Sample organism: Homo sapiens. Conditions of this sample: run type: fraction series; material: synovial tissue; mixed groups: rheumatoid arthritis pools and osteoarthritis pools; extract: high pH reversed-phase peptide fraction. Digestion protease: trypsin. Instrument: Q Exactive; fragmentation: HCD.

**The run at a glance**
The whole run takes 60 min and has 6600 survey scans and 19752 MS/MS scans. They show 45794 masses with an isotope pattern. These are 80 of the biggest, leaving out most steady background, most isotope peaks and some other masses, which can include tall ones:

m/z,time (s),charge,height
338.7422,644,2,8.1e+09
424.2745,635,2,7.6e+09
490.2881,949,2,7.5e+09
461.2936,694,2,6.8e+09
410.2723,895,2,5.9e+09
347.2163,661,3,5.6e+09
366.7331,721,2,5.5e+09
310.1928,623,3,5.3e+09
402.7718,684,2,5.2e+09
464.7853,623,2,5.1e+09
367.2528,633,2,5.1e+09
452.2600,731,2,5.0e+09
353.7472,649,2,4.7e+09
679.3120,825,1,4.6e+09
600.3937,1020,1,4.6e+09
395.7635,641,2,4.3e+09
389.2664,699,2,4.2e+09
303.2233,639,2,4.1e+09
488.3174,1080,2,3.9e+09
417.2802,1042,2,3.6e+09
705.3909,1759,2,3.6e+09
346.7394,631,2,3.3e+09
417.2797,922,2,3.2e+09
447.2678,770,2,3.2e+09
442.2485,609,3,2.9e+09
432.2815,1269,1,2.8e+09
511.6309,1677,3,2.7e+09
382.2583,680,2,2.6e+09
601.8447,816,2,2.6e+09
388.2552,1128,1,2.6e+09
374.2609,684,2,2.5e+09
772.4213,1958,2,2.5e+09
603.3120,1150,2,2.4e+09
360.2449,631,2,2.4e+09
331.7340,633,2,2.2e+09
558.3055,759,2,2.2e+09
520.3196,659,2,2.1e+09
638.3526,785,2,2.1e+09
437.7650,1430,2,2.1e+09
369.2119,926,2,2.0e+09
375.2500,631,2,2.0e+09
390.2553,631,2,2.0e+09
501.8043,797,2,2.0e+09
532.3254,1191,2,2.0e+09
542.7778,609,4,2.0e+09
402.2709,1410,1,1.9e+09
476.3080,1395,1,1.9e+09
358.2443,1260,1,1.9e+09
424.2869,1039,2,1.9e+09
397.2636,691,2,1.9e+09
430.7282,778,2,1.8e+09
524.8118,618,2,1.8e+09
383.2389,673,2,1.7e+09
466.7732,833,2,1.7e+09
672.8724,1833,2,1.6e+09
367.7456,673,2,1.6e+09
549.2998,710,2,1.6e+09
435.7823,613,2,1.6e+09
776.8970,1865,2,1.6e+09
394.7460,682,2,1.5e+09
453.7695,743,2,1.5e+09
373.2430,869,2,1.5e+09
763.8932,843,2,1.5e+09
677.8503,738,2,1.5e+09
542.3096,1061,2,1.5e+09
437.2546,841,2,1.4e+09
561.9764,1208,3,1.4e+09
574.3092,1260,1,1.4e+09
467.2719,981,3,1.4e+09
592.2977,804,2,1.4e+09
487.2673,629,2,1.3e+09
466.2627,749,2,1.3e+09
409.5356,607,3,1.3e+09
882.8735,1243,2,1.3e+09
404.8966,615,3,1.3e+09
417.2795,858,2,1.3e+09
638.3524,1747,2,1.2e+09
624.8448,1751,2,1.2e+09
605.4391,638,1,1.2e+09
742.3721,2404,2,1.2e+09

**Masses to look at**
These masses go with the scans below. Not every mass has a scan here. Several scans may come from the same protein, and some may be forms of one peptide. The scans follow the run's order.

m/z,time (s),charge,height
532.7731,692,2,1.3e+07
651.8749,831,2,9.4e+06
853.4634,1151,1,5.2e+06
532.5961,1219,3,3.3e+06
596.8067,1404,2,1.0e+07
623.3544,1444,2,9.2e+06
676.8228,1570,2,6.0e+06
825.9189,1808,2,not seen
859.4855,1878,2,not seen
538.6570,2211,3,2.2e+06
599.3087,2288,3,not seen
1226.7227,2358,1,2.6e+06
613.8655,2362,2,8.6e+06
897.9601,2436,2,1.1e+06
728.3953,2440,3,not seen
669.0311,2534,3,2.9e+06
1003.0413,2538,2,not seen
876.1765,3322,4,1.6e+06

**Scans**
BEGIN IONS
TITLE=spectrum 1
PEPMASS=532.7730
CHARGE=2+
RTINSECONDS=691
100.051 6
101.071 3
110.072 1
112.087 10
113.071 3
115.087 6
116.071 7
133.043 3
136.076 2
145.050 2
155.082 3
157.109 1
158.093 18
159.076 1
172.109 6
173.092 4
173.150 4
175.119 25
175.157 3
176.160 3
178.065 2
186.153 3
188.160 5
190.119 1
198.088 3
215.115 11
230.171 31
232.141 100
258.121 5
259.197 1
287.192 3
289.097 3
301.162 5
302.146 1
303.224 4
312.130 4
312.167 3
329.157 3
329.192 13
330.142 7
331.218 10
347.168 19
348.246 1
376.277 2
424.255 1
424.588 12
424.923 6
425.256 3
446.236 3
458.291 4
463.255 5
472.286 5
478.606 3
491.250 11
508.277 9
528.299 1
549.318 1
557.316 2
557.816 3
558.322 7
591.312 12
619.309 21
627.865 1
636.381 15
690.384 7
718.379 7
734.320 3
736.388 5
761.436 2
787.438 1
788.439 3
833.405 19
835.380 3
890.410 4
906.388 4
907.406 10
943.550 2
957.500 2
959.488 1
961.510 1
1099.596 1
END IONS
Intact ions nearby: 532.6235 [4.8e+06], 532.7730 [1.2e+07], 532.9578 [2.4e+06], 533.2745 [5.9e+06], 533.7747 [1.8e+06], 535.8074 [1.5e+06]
Fragment assignments: y1 = 175.119 | y2 = 232.141 | y3 = 347.168 | y4 = 446.236 | y6 = 734.320 | b1 = 331.218 | b2 = 491.250 | b3 = 619.309 | b4 = 718.379 | b5 = 833.405 | y1-H2O = 157.109 | y1-NH3 = 158.093 | y2-NH3 = 215.115 | y3-H2O = 329.157 | y3-NH3 = 330.142 | a1 = 303.224 | a2 = 463.255 | a3 = 591.312 | a4 = 690.384 | int(C(cam)Q) = 289.097 | imm. Q = 101.071 | imm. R-NH3 = 112.087 | imm. C(cam) = 133.043 | tag ion = 230.171
Suggested sequence: (tmt)-TC(cam)QVN(deam)GR
Posterior probability: 99%
From: Complement factor B (CFB, P00751)

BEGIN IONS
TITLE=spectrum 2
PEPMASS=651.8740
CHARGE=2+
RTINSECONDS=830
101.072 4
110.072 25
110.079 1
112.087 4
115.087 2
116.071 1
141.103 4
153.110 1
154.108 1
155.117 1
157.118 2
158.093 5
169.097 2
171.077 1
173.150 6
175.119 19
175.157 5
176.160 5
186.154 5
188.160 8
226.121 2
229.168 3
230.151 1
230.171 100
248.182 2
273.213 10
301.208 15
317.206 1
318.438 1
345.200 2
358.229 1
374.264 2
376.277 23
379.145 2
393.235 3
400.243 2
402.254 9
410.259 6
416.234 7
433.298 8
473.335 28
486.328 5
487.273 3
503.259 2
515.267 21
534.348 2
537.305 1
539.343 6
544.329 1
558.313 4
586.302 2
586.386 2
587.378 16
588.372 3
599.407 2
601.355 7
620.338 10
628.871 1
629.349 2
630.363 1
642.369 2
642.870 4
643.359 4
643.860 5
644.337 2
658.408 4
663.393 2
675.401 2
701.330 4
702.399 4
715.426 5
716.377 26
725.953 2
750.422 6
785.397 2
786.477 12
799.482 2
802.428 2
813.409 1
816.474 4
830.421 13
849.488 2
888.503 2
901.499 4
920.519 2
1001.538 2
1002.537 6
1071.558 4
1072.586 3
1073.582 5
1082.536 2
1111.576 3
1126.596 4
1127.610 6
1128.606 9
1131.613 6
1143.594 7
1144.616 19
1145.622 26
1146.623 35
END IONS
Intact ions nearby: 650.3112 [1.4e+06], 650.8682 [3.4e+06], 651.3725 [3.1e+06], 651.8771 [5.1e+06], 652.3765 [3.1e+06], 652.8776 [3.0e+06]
Fragment assignments: y1 = 376.277 | y2 = 473.335 | y3 = 587.378 | y4 = 702.399 | y6 = 901.499 | y7 = 1002.537 | b1 = 301.208 | b2 = 402.254 | b4 = 601.355 | b5 = 716.377 | b6 = 830.421 | b6-NH3 = 813.409 | a1 = 273.213 | a2 = 374.264 | a6 = 802.428 | prec-H2O 2+ = 642.870 | prec-NH3 2+ = 643.359 | imm. Q = 101.072 | tag ion = 230.171 | prec-NH3 2+ 13C = 643.860
Suggested sequence: (tmt)-ATAQDNPK(tmt)
Posterior probability: 99%
From: Apoptosis-inducing factor 1, mitochondrial (AIFM1, O95831)

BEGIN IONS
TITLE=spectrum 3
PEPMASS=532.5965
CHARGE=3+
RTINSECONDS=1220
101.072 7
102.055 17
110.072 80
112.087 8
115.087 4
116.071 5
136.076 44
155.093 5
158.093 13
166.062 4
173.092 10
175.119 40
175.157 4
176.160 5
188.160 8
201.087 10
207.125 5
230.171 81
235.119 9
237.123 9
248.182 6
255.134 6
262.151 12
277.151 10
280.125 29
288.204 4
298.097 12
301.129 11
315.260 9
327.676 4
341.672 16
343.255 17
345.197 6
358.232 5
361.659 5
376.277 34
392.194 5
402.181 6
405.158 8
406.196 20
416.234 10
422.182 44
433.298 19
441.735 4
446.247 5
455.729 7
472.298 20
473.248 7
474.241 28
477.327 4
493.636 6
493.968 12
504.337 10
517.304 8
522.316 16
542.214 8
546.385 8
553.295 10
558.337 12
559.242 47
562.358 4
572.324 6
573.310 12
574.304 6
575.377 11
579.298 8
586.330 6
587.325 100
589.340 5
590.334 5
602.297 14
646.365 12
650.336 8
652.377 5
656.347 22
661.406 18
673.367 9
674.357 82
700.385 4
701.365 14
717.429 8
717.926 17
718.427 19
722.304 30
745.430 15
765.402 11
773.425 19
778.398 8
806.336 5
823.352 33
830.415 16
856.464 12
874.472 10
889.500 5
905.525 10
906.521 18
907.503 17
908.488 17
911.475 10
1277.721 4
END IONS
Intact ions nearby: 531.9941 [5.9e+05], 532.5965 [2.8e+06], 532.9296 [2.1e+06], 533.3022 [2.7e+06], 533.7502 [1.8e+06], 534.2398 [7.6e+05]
Fragment assignments: y1 = 175.119 | y2 = 262.151 | y3 = 422.182 | y4 = 559.242 | y4 2+ = 280.125 | y5 = 722.304 | y5 2+ = 361.659 | y6 = 823.352 | b1 = 343.255 | b2 = 472.298 | b3 = 587.325 | b4 = 674.357 | b5 = 773.425 | b6 = 874.472 | y1-NH3 = 158.093 | y3-NH3 = 405.158 | y4-NH3 = 542.214 | b4-H2O = 656.347 | b6-H2O = 856.464 | a1 = 315.260 | a4 = 646.365 | a5 = 745.430 | int(HC(cam)) = 298.097 | int(YH) = 301.129 | int(TYH) = 402.181 | imm. E = 102.055 | imm. H = 110.072 | imm. R-NH3 = 112.087 | imm. Y = 136.076 | tag ion = 230.171
Suggested sequence: (tmt)-LEDSVTYHC(cam)SR
Posterior probability: 99%
From: Complement factor B (CFB, P00751)

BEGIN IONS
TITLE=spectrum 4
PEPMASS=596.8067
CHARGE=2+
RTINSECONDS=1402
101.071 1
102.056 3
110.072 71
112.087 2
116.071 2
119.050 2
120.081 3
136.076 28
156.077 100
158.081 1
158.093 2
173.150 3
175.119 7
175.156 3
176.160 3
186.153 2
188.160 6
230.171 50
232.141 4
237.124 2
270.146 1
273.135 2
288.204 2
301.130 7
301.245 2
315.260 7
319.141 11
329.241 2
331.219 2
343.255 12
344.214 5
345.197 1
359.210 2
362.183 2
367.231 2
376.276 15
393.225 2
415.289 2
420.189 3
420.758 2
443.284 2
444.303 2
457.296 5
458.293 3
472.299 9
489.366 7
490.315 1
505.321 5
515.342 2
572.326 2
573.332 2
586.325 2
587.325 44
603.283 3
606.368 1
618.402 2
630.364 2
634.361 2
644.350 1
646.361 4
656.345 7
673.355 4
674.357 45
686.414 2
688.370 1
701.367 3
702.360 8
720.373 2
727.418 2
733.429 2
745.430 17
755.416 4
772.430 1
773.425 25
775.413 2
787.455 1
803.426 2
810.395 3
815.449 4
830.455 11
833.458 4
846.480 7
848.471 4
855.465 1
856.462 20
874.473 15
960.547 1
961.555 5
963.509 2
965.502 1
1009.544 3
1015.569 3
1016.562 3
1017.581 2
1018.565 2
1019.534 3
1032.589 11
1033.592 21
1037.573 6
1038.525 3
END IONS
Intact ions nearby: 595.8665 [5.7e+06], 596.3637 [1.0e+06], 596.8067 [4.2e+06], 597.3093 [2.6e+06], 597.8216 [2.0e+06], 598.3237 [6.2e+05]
Against scan 3, this peptide measures about 403.17 Da lighter. Recurring here: scan 3's b1, b2, b3, b4, b5 and b6. Shifted by that mass: that scan's y4 to 156.077 (y1 here), y5 to 319.141 (y2 here), y6 to 420.189 (y3 here).
Fragment assignments: y1 = 156.077 | y2 = 319.141 | y3 = 420.189 | b1 = 343.255 | b2 = 472.299 | b3 = 587.325 | b4 = 674.357 | b5 = 773.425 | b6 = 874.473 | y2-H2O = 301.130 | b4-H2O = 656.345 | b5-H2O = 755.416 | b6-H2O = 856.462 | b7-H2O = 1019.534 | a1 = 315.260 | a2 = 444.303 | a4 = 646.361 | a5 = 745.430 | a6 = 846.480 | imm. E = 102.056 | imm. H = 110.072 | imm. Y = 136.076 | tag ion = 230.171
Suggested sequence: (tmt)-LEDSVTYH
Posterior probability: 99%
From: Complement factor B (CFB, P00751)

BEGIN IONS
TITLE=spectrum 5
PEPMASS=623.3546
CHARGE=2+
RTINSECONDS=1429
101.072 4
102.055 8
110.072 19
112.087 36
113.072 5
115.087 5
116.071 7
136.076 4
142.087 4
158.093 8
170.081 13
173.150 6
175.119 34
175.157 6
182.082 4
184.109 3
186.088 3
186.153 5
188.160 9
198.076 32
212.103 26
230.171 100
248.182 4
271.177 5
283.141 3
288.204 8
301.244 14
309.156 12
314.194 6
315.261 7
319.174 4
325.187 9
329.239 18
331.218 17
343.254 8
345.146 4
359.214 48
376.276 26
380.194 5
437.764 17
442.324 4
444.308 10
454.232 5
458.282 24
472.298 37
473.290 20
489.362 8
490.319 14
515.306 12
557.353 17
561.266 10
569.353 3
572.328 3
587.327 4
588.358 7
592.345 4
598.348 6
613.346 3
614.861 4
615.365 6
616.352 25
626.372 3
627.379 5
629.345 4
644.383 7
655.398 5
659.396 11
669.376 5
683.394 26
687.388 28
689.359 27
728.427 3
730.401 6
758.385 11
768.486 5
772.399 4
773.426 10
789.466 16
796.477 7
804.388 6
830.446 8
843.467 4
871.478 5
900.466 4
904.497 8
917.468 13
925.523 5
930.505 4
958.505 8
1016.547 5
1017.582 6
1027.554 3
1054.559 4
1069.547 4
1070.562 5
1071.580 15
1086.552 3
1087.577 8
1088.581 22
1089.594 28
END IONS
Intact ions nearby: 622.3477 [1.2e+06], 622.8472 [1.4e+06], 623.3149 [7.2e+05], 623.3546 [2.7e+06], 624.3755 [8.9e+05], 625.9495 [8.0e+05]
Fragment assignments: y1 = 175.119 | y2 = 288.204 | y4 = 473.290 | y6 = 689.359 | y7 = 804.388 | y8 = 917.468 | b1 = 329.239 | b2 = 442.324 | b3 = 557.353 | b4 = 644.383 | b5 = 773.426 | b6 = 830.446 | b7 = 958.505 | b8 = 1071.580 | y1-NH3 = 158.093 | y2-NH3 = 271.177 | b4-H2O = 626.372 | b8-NH3 = 1054.559 | a1 = 301.244 | a7 = 930.505 | imm. Q = 101.072 | imm. E = 102.055 | imm. R-NH3 = 112.087 | tag ion = 230.171
Suggested sequence: (tmt)-VLDSEGQLR
Posterior probability: 99%
From: EMILIN-1 (EMILIN1, Q9Y6C2)
Likely co-fragmented peptide: (tmt)-LDGNEIK(tmt), charge 2, m/z 623.88; its peaks: y1 = 376.276 | b2 = 458.282 | y2 = 489.362 | b3 = 515.306 | b4 = 629.345 | b5 = 758.385 | y5 = 789.466 | b6 = 871.478 | y6 = 904.497

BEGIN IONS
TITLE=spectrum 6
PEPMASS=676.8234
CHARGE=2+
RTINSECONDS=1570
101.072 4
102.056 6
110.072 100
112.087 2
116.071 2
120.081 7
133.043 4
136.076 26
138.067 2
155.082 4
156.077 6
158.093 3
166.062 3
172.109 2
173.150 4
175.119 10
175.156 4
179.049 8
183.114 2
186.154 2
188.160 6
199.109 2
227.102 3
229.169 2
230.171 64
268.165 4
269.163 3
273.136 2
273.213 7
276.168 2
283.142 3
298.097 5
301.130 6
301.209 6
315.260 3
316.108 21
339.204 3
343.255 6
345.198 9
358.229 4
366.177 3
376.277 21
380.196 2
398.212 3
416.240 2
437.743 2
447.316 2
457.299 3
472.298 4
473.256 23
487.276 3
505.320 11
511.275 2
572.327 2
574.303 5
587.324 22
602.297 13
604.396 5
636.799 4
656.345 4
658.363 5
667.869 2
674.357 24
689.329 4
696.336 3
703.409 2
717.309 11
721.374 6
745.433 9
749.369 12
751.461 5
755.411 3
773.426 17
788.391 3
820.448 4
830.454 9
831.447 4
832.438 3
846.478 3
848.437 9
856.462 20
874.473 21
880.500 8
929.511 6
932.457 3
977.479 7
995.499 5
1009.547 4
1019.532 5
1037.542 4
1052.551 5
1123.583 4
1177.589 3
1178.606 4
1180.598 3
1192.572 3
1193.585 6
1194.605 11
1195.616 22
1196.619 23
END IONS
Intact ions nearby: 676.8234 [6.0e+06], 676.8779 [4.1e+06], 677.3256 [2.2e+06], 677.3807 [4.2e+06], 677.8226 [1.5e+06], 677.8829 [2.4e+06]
Compared with scan 4, the neutral mass is about 160.03 Da heavier. Shared peaks include scan 4's b1, b2, b3, b4, b5 and b6. Shifted by that mass: that scan's y1 to 316.108 (y2 here).
Fragment assignments: y1 = 179.049 | y2 = 316.108 | b1 = 343.255 | b2 = 472.298 | b3 = 587.324 | b4 = 674.357 | b5 = 773.426 | b6 = 874.473 | b7 = 1037.542 | y2-H2O = 298.097 | b4-H2O = 656.345 | b5-H2O = 755.411 | b6-H2O = 856.462 | b7-H2O = 1019.532 | a1 = 315.260 | a5 = 745.433 | a6 = 846.478 | a7 = 1009.547 | imm. E = 102.056 | imm. H = 110.072 | imm. C(cam) = 133.043 | imm. Y = 136.076 | tag ion = 230.171
Suggested sequence: (tmt)-LEDSVTYHC(cam)
Posterior probability: 99%
From: Complement factor B (CFB, P00751)

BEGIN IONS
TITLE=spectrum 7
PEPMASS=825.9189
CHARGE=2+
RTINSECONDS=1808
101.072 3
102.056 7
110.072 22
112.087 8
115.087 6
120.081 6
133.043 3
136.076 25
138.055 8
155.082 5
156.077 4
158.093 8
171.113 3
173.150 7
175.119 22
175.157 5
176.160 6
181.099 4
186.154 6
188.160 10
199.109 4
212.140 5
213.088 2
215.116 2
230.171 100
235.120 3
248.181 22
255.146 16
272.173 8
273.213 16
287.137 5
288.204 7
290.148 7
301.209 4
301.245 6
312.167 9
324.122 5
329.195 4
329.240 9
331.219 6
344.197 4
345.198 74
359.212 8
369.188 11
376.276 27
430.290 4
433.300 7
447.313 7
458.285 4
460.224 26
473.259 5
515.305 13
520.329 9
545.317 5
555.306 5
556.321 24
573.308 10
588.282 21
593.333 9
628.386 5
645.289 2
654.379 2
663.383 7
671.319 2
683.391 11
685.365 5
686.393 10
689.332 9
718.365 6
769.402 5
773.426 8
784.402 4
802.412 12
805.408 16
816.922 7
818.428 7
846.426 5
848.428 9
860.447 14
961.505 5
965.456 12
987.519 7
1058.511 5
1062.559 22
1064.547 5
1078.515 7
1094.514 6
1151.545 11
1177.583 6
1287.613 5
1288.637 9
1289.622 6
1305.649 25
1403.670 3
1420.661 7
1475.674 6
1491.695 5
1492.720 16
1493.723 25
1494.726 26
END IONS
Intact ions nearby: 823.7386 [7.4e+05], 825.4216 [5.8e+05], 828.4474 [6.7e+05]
Fragment assignments: y1 = 376.276 | y2 = 433.300 | y3 = 593.333 | y5 = 805.408 | y7 = 1078.515 | b1 = 345.198 | b2 = 460.224 | b3 = 573.308 | b4 = 686.393 | b5 = 846.426 | b7 = 1058.511 | y9-H2O = 1288.637 | y9-NH3 = 1289.622 | a3 = 545.317 | a5 = 818.428 | imm. C(cam) = 133.043 | tag ion = 230.171
Suggested sequence: (tmt)-DDILC(cam)PDC(cam)GK(tmt)
Posterior probability: 99%
From: Four and a half LIM domains protein 2 (FHL2, Q14192)

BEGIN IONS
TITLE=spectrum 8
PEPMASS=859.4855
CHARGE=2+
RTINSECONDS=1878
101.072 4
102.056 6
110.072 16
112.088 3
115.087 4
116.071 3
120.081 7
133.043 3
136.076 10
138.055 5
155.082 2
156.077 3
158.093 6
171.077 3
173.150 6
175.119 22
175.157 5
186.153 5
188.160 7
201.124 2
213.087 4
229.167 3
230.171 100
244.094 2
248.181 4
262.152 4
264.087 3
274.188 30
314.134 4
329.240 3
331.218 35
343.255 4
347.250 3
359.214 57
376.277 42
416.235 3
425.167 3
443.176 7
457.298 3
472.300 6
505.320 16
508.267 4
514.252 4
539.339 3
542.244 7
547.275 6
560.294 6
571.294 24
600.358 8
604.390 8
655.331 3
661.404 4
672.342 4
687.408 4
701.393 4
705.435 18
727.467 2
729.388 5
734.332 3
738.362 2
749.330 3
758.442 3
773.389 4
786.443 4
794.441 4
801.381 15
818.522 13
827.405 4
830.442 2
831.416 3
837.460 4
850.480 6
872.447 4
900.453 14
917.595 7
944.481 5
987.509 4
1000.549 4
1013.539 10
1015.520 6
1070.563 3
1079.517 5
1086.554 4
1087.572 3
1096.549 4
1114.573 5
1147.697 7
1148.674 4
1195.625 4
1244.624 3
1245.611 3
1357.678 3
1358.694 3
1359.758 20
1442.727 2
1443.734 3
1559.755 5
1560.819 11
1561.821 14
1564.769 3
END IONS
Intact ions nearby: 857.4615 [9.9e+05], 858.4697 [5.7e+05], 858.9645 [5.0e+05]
Fragment assignments: y1 = 376.277 | y2 = 505.320 | y3 = 604.390 | y4 = 705.435 | y5 = 818.522 | y6 = 917.595 | y10 = 1359.758 | b1 = 359.214 | b3 = 571.294 | b4 = 672.342 | b5 = 801.381 | b6 = 900.453 | b7 = 1013.539 | a1 = 331.218 | a5 = 773.389 | prec-H2O 2+ = 850.480 | int(PDT) = 314.134 | int(PDTE) = 443.176 | int(PDTEV) = 542.244 | int(PDTEVI) = 655.331 | imm. E = 102.056 | tag ion = 230.171
Suggested sequence: (tmt)-EPDTEVITVEK(tmt)
Posterior probability: 99%
From: Bcl-2-like protein 13 (BCL2L13, Q9BXK5)
Likely co-fragmented peptide: (tmt)-ELQETNAALQDVR, charge 2, m/z 858.46; its peaks: y1 = 175.119 | y2 = 274.188 | b2 = 472.300 | b3 = 600.358 | y6 = 701.393 | y11 = 1244.624 | b11 = 1442.727

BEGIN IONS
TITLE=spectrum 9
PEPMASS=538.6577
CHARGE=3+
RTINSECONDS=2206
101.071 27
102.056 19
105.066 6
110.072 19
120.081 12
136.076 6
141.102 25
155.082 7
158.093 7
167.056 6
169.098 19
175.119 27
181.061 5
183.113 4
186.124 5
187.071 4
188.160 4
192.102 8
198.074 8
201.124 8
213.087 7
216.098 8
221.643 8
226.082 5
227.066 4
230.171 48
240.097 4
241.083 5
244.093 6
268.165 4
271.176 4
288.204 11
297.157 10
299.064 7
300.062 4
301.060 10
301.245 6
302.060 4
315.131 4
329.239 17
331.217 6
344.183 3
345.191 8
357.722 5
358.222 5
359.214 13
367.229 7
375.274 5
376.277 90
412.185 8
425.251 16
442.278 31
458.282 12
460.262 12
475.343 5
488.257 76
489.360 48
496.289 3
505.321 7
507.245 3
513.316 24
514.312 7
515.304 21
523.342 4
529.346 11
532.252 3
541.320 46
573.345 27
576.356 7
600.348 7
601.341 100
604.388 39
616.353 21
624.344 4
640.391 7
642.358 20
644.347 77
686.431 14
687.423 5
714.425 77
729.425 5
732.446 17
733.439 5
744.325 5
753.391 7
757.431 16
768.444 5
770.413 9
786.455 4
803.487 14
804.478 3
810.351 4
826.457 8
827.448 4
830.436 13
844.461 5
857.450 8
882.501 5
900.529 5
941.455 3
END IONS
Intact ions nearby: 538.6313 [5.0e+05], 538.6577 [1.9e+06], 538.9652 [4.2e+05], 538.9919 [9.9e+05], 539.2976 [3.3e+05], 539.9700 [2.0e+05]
Fragment assignments: y1 = 376.277 | y2 = 489.360 | y3 = 604.388 | y4 = 732.446 | y5 = 803.487 | b1 = 359.214 | b2 = 488.257 | b3 = 601.341 | b4 = 714.425 | y4-H2O 2+ = 357.722 | y5-NH3 = 786.455 | a1 = 331.217 | a2 = 460.262 | a3 = 573.345 | a4 = 686.431 | int(PAQ) = 297.157 | int(AQD) = 315.131 | int(PAQD) = 412.185 | imm. Q = 101.071 | imm. E = 102.056 | tag ion = 230.171
Suggested sequence: (tmt)-EELLPAQDIK(tmt)
Posterior probability: 99%
From: Complement factor B (CFB, P00751)
Likely co-fragmented peptide: (tmt)-DLGELSQEAPGLR, charge 3, m/z 538.63; its peaks: y1 = 175.119 | y2 = 288.204 | y4 = 442.278 | b2 = 458.282 | y5 = 513.316 | b3 = 515.304 | y6 = 642.358 | b4 = 644.347 | b5 = 757.431 | y7 = 770.413 | b6 = 844.461 | y8 = 857.450

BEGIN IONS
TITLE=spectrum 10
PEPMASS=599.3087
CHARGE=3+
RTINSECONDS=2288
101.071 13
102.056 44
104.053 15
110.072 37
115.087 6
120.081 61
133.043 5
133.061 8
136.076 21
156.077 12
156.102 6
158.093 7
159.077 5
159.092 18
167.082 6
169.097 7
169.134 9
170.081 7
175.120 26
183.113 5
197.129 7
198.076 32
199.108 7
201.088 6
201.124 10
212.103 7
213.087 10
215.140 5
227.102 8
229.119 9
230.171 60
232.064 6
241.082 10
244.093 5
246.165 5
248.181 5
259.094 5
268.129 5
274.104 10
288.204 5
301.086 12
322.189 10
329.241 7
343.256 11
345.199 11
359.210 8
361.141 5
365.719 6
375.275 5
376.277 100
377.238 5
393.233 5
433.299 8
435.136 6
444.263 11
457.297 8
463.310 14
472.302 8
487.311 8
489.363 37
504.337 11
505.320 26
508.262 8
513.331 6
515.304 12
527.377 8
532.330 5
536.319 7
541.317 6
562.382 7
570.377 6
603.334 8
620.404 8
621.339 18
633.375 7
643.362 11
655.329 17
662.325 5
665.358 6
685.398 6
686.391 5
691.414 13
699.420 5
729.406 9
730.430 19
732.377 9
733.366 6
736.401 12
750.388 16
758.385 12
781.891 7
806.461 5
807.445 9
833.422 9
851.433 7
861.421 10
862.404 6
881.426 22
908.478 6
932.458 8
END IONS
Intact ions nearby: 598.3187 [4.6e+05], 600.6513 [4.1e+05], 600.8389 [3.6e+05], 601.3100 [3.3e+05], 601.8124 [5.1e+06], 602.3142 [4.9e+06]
Fragment assignments: y1 = 175.120 | y2 = 288.204 | y4 = 536.319 | y5 = 665.358 | y6 = 736.401 | y7 = 807.445 | y8 = 908.478 | b1 = 329.241 | b2 = 444.263 | b3 = 515.304 | b4 = 643.362 | b5 = 758.385 | y1-NH3 = 158.093 | a3 = 487.311 | imm. Q = 101.071 | imm. E = 102.056 | imm. F = 120.081 | tag ion = 230.171
Suggested sequence: (tmt)-VDAQDETAAEFTLR picked at isotope +1
Posterior probability: 99%
From: EMILIN-1 (EMILIN1, Q9Y6C2)

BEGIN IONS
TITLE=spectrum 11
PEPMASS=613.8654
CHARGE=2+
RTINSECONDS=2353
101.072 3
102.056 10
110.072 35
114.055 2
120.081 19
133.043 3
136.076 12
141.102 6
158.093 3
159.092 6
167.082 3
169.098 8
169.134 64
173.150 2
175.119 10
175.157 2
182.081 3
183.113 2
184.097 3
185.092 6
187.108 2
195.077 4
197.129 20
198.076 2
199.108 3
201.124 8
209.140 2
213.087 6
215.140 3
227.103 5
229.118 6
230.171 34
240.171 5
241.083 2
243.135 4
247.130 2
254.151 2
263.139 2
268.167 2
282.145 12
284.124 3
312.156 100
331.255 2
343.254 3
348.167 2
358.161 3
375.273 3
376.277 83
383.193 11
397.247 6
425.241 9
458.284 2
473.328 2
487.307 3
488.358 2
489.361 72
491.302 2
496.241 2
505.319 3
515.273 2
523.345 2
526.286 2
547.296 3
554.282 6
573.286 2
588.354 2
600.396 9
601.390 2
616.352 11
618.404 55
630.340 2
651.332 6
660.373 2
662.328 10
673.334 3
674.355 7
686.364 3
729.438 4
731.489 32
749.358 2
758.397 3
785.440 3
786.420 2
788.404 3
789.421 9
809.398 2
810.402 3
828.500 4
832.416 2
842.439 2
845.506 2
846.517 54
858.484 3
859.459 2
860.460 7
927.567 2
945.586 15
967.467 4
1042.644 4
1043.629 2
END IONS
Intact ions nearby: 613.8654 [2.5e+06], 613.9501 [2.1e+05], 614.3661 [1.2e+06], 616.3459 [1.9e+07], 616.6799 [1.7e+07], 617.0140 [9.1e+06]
Fragment assignments: y1 = 376.277 | y2 = 489.361 | y3 = 618.404 | y4 = 731.489 | y5 = 846.517 | y6 = 945.586 | y7 = 1042.644 | b1 = 114.055 | b2 = 185.092 | b3 = 282.145 | b5 = 496.241 | y3-H2O = 600.396 | y5-H2O = 828.500 | y6-H2O = 927.567 | b2-H2O = 167.082 | a3 = 254.151 | int(APV) = 268.167 | int(PVD) = 312.156 | int(DLE) = 358.161 | int(APVD) = 383.193 | int(PVDL) = 425.241 | int(PVDLE) = 554.282 | imm. E = 102.056 | tag ion = 230.171
Suggested sequence: (ac)-AAPVDLELK(tmt)
Posterior probability: 99%
From: Prefoldin subunit 1 (PFDN1, O60925)

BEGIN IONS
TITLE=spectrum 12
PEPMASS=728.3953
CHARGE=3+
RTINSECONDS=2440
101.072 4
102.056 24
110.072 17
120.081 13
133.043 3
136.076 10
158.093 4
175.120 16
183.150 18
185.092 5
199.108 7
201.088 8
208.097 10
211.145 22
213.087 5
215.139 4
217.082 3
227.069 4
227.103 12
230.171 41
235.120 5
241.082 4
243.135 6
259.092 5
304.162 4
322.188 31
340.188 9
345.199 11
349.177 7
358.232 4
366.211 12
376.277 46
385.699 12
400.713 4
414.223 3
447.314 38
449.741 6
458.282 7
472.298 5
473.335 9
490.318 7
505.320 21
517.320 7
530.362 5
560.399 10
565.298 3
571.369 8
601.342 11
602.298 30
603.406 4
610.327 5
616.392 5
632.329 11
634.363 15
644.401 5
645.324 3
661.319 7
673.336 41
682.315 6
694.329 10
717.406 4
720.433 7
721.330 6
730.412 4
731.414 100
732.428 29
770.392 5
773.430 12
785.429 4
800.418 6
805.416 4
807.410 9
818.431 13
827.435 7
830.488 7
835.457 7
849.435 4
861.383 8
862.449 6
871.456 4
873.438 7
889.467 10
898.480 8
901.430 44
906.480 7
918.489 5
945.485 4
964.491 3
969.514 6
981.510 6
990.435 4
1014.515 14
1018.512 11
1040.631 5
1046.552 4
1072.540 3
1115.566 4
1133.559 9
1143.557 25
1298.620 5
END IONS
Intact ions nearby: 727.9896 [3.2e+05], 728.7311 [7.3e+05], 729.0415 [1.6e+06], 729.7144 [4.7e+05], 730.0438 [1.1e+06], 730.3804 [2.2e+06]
Fragment assignments: y1 = 376.277 | y2 = 505.320 | y3 = 634.363 | y4 = 731.414 | y4 2+ = 366.211 | y5 = 830.488 | y7 = 1040.631 | b1 = 358.232 | b3 = 602.298 | b4 = 673.336 | b5 = 770.392 | b6 = 901.430 | b7 = 1014.515 | b8 = 1143.557 | a6 = 873.438 | a8 = 1115.566 | int(IEP) = 340.188 | imm. Q = 101.072 | imm. E = 102.056 | tag ion = 230.171
Suggested sequence: (tmt)-QEDAPMIEPLVPEEK(tmt)
Posterior probability: 99%
From: a variant or close relative of Band 4.1-like protein 3 (EPB41L3, Q9Y2J2)

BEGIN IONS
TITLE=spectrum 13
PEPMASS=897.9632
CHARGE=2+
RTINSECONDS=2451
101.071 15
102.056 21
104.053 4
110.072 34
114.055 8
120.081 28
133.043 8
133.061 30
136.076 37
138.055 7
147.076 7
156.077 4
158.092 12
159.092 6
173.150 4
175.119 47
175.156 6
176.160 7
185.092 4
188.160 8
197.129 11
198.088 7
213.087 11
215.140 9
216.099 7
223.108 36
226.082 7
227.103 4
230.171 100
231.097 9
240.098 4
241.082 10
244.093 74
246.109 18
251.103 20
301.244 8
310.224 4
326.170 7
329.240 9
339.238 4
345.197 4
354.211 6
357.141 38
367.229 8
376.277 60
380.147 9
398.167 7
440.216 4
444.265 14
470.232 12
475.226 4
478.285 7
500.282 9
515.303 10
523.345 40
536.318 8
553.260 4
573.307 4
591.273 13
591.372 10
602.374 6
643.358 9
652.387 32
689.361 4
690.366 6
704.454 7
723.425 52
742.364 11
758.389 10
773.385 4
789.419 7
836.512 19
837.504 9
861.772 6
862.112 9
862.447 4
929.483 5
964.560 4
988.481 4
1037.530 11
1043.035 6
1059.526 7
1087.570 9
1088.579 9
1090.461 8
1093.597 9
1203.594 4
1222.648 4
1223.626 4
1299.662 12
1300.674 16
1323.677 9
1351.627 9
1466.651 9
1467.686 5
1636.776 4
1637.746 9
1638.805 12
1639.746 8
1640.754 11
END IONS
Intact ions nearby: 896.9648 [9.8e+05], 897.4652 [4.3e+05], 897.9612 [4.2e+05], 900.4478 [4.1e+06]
Fragment assignments: y1 = 175.119 | y4 = 536.318 | y9 = 1037.530 | y12 = 1351.627 | b1 = 329.240 | b2 = 444.265 | b3 = 515.303 | b4 = 643.358 | b5 = 758.389 | b7 = 988.481 | b8 = 1059.526 | y1-NH3 = 158.092 | y7-H2O = 789.419 | a1 = 301.244 | imm. Q = 101.071 | imm. E = 102.056 | imm. F = 120.081 | tag ion = 230.171
Suggested sequence: (tmt)-VDAQDETAAEFTLR
Posterior probability: 99%
From: EMILIN-1 (EMILIN1, Q9Y6C2)

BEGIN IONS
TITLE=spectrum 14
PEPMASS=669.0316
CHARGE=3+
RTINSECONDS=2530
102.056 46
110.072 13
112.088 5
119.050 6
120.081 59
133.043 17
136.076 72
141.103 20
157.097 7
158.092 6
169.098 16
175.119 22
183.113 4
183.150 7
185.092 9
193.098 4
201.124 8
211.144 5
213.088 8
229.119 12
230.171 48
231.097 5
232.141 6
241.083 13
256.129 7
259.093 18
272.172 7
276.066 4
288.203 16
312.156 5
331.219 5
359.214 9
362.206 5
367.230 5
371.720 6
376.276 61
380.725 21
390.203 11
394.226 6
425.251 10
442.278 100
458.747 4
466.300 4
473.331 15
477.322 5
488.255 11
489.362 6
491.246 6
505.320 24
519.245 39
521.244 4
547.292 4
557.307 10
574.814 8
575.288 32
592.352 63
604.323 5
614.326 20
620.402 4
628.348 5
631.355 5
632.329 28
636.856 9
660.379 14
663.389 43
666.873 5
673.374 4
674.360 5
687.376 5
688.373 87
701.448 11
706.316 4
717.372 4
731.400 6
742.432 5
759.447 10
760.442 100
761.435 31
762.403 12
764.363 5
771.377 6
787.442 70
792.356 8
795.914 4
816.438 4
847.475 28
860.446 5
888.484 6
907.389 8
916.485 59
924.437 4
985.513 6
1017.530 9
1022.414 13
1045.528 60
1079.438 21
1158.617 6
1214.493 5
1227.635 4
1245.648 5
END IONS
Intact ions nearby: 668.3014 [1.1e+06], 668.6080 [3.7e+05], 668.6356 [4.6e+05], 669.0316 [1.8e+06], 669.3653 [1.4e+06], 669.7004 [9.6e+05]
Fragment assignments: y1 = 376.276 | y2 = 505.320 | y3 = 592.352 | y4 = 663.389 | y5 = 760.442 | y5 2+ = 380.725 | y6 = 847.475 | b1 = 359.214 | b2 = 488.255 | b3 = 575.288 | b4 = 688.373 | b5 = 787.442 | b6 = 916.485 | b7 = 1045.528 | b8 = 1158.617 | b9 = 1245.648 | y5-H2O = 742.432 | y5-H2O 2+ = 371.720 | b9-H2O = 1227.635 | a1 = 331.219 | a3 = 547.292 | a4 = 660.379 | a5 = 759.447 | a6 = 888.484 | a7 = 1017.530 | int(PA-CO) = 141.103 | int(SP-CO) = 157.097 | int(PA) = 169.098 | int(SL-H2O) = 183.113 | int(SP) = 185.092 | int(SL) = 201.124 | int(VE) = 229.119 | int(EE-CO) = 231.097 | int(EE-H2O) = 241.083 | int(SPA) = 256.129 | int(EE) = 259.093 | imm. E = 102.056 | tag ion = 230.171
Suggested sequence: (tmt)-EESLVEELSPASEK(tmt)
Posterior probability: 99%
From: Bcl-2-like protein 13 (BCL2L13, Q9BXK5)
Likely co-fragmented peptide: (tmt)-C(cam)ELC(cam)DDGYFGDPLGR, charge 3, m/z 668.30; its peaks: y1 = 175.119 | y2 = 232.141 | y4 = 442.278 | b2 = 519.245 | y5 = 557.307 | y6 = 614.326 | b3 = 632.329 | b4 = 792.356 | b5 = 907.389 | b6 = 1022.414 | b7 = 1079.438

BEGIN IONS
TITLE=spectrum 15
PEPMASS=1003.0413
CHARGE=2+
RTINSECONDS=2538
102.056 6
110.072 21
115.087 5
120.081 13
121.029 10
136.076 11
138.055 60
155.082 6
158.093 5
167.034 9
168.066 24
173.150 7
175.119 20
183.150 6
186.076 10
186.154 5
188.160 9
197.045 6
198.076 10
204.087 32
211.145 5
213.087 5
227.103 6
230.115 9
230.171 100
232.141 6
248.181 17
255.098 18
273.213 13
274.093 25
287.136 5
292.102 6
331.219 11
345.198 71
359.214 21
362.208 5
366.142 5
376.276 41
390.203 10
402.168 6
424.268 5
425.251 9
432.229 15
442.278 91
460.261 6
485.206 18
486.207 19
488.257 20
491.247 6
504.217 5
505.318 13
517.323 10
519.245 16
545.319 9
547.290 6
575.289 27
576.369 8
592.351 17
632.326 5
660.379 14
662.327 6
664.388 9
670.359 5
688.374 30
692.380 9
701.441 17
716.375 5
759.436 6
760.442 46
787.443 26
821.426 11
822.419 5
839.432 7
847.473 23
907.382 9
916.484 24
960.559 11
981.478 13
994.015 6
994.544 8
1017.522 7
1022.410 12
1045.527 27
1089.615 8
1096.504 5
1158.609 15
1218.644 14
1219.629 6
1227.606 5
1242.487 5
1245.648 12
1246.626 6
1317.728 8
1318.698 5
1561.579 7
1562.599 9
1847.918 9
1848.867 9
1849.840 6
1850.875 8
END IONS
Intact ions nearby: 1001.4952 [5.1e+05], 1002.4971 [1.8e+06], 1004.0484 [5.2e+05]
The same neutral mass as scan 14, at another charge and at about the same time. The peaks in common include scan 14's b7, b8, b9, y1, y2, y3, y5 and y6.
Fragment assignments: y1 = 376.276 | y2 = 505.318 | y3 = 592.351 | y5 = 760.442 | y6 = 847.473 | y7 = 960.559 | y9 = 1218.644 | b1 = 359.214 | b2 = 488.257 | b3 = 575.289 | b4 = 688.374 | b5 = 787.443 | b6 = 916.484 | b7 = 1045.527 | b8 = 1158.609 | b9 = 1245.648 | b4-H2O = 670.359 | a1 = 331.219 | a2 = 460.261 | a3 = 547.290 | a4 = 660.379 | imm. E = 102.056 | tag ion = 230.171
Suggested sequence: (tmt)-EESLVEELSPASEK(tmt)
Posterior probability: 99%
From: Bcl-2-like protein 13 (BCL2L13, Q9BXK5)
Likely co-fragmented peptide: (tmt)-C(cam)ELC(cam)DDGYFGDPLGR, charge 2, m/z 1001.95; its peaks: y1 = 175.119 | y2 = 232.141 | y4 = 442.278 | b2 = 519.245 | b3 = 632.326 | b5 = 907.382 | y9 = 981.478 | b6 = 1022.410 | y10 = 1096.504

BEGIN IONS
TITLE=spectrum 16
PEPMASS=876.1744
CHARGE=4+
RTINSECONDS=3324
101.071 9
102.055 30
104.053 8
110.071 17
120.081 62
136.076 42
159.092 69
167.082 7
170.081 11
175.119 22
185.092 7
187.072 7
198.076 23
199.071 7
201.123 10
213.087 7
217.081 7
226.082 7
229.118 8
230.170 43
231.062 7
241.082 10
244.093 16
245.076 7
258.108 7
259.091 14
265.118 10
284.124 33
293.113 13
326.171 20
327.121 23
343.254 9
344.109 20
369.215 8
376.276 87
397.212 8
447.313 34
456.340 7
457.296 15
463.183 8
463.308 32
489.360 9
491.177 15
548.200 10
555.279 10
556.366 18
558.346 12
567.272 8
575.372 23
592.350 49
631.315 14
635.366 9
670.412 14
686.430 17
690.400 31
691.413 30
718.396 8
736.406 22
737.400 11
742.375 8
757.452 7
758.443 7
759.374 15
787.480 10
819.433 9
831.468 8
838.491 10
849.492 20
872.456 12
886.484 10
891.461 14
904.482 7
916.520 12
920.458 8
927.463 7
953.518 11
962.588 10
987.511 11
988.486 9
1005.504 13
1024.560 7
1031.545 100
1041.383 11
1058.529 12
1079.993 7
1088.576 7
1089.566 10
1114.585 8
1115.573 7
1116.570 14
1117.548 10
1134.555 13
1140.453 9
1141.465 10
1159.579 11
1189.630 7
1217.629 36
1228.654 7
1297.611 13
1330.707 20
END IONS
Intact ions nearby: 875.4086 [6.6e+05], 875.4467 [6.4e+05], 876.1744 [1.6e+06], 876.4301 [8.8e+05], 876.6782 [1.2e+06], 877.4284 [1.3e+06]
Fragment assignments: nothing assigned
Suggested sequence: no peptide assigned

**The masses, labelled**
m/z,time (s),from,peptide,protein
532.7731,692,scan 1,(tmt)-TC(cam)QVN(deam)GR,CFB
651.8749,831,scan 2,(tmt)-ATAQDNPK(tmt),AIFM1
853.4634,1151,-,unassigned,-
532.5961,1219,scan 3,(tmt)-LEDSVTYHC(cam)SR,CFB
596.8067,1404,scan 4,(tmt)-LEDSVTYH,CFB
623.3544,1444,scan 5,(tmt)-VLDSEGQLR,EMILIN1
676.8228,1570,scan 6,(tmt)-LEDSVTYHC(cam),CFB
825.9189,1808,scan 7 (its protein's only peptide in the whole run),(tmt)-DDILC(cam)PDC(cam)GK(tmt),FHL2 (rests on one peptide)
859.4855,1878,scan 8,(tmt)-EPDTEVITVEK(tmt),BCL2L13
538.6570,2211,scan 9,(tmt)-EELLPAQDIK(tmt),CFB
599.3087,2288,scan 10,(tmt)-VDAQDETAAEFTLR picked at isotope +1,EMILIN1
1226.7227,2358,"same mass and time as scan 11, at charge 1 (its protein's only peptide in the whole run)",(ac)-AAPVDLELK(tmt),PFDN1 (rests on one peptide)
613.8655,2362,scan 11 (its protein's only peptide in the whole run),(ac)-AAPVDLELK(tmt),PFDN1 (rests on one peptide)
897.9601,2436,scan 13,(tmt)-VDAQDETAAEFTLR,EMILIN1
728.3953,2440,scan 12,(tmt)-QEDAPMIEPLVPEEK(tmt),a variant or close relative of EPB41L3
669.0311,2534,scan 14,(tmt)-EESLVEELSPASEK(tmt),BCL2L13
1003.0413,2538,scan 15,(tmt)-EESLVEELSPASEK(tmt),BCL2L13
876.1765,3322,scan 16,unassigned,-

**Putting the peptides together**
- Scans 1, 3, 4, 6 and 9: 5 peptides of Complement factor B (CFB, P00751). These scans cover residues 144-150, 183-193 and 620-629 of its 764 residues.
- Scans 5, 10 and 13: 2 peptides of EMILIN-1 (EMILIN1, Q9Y6C2). These scans cover residues 504-512 and 546-559 of its 1016 residues.
- Scans 8, 14 and 15: 2 peptides of Bcl-2-like protein 13 (BCL2L13, Q9BXK5). These scans cover residues 359-369 and 418-431 of its 485 residues.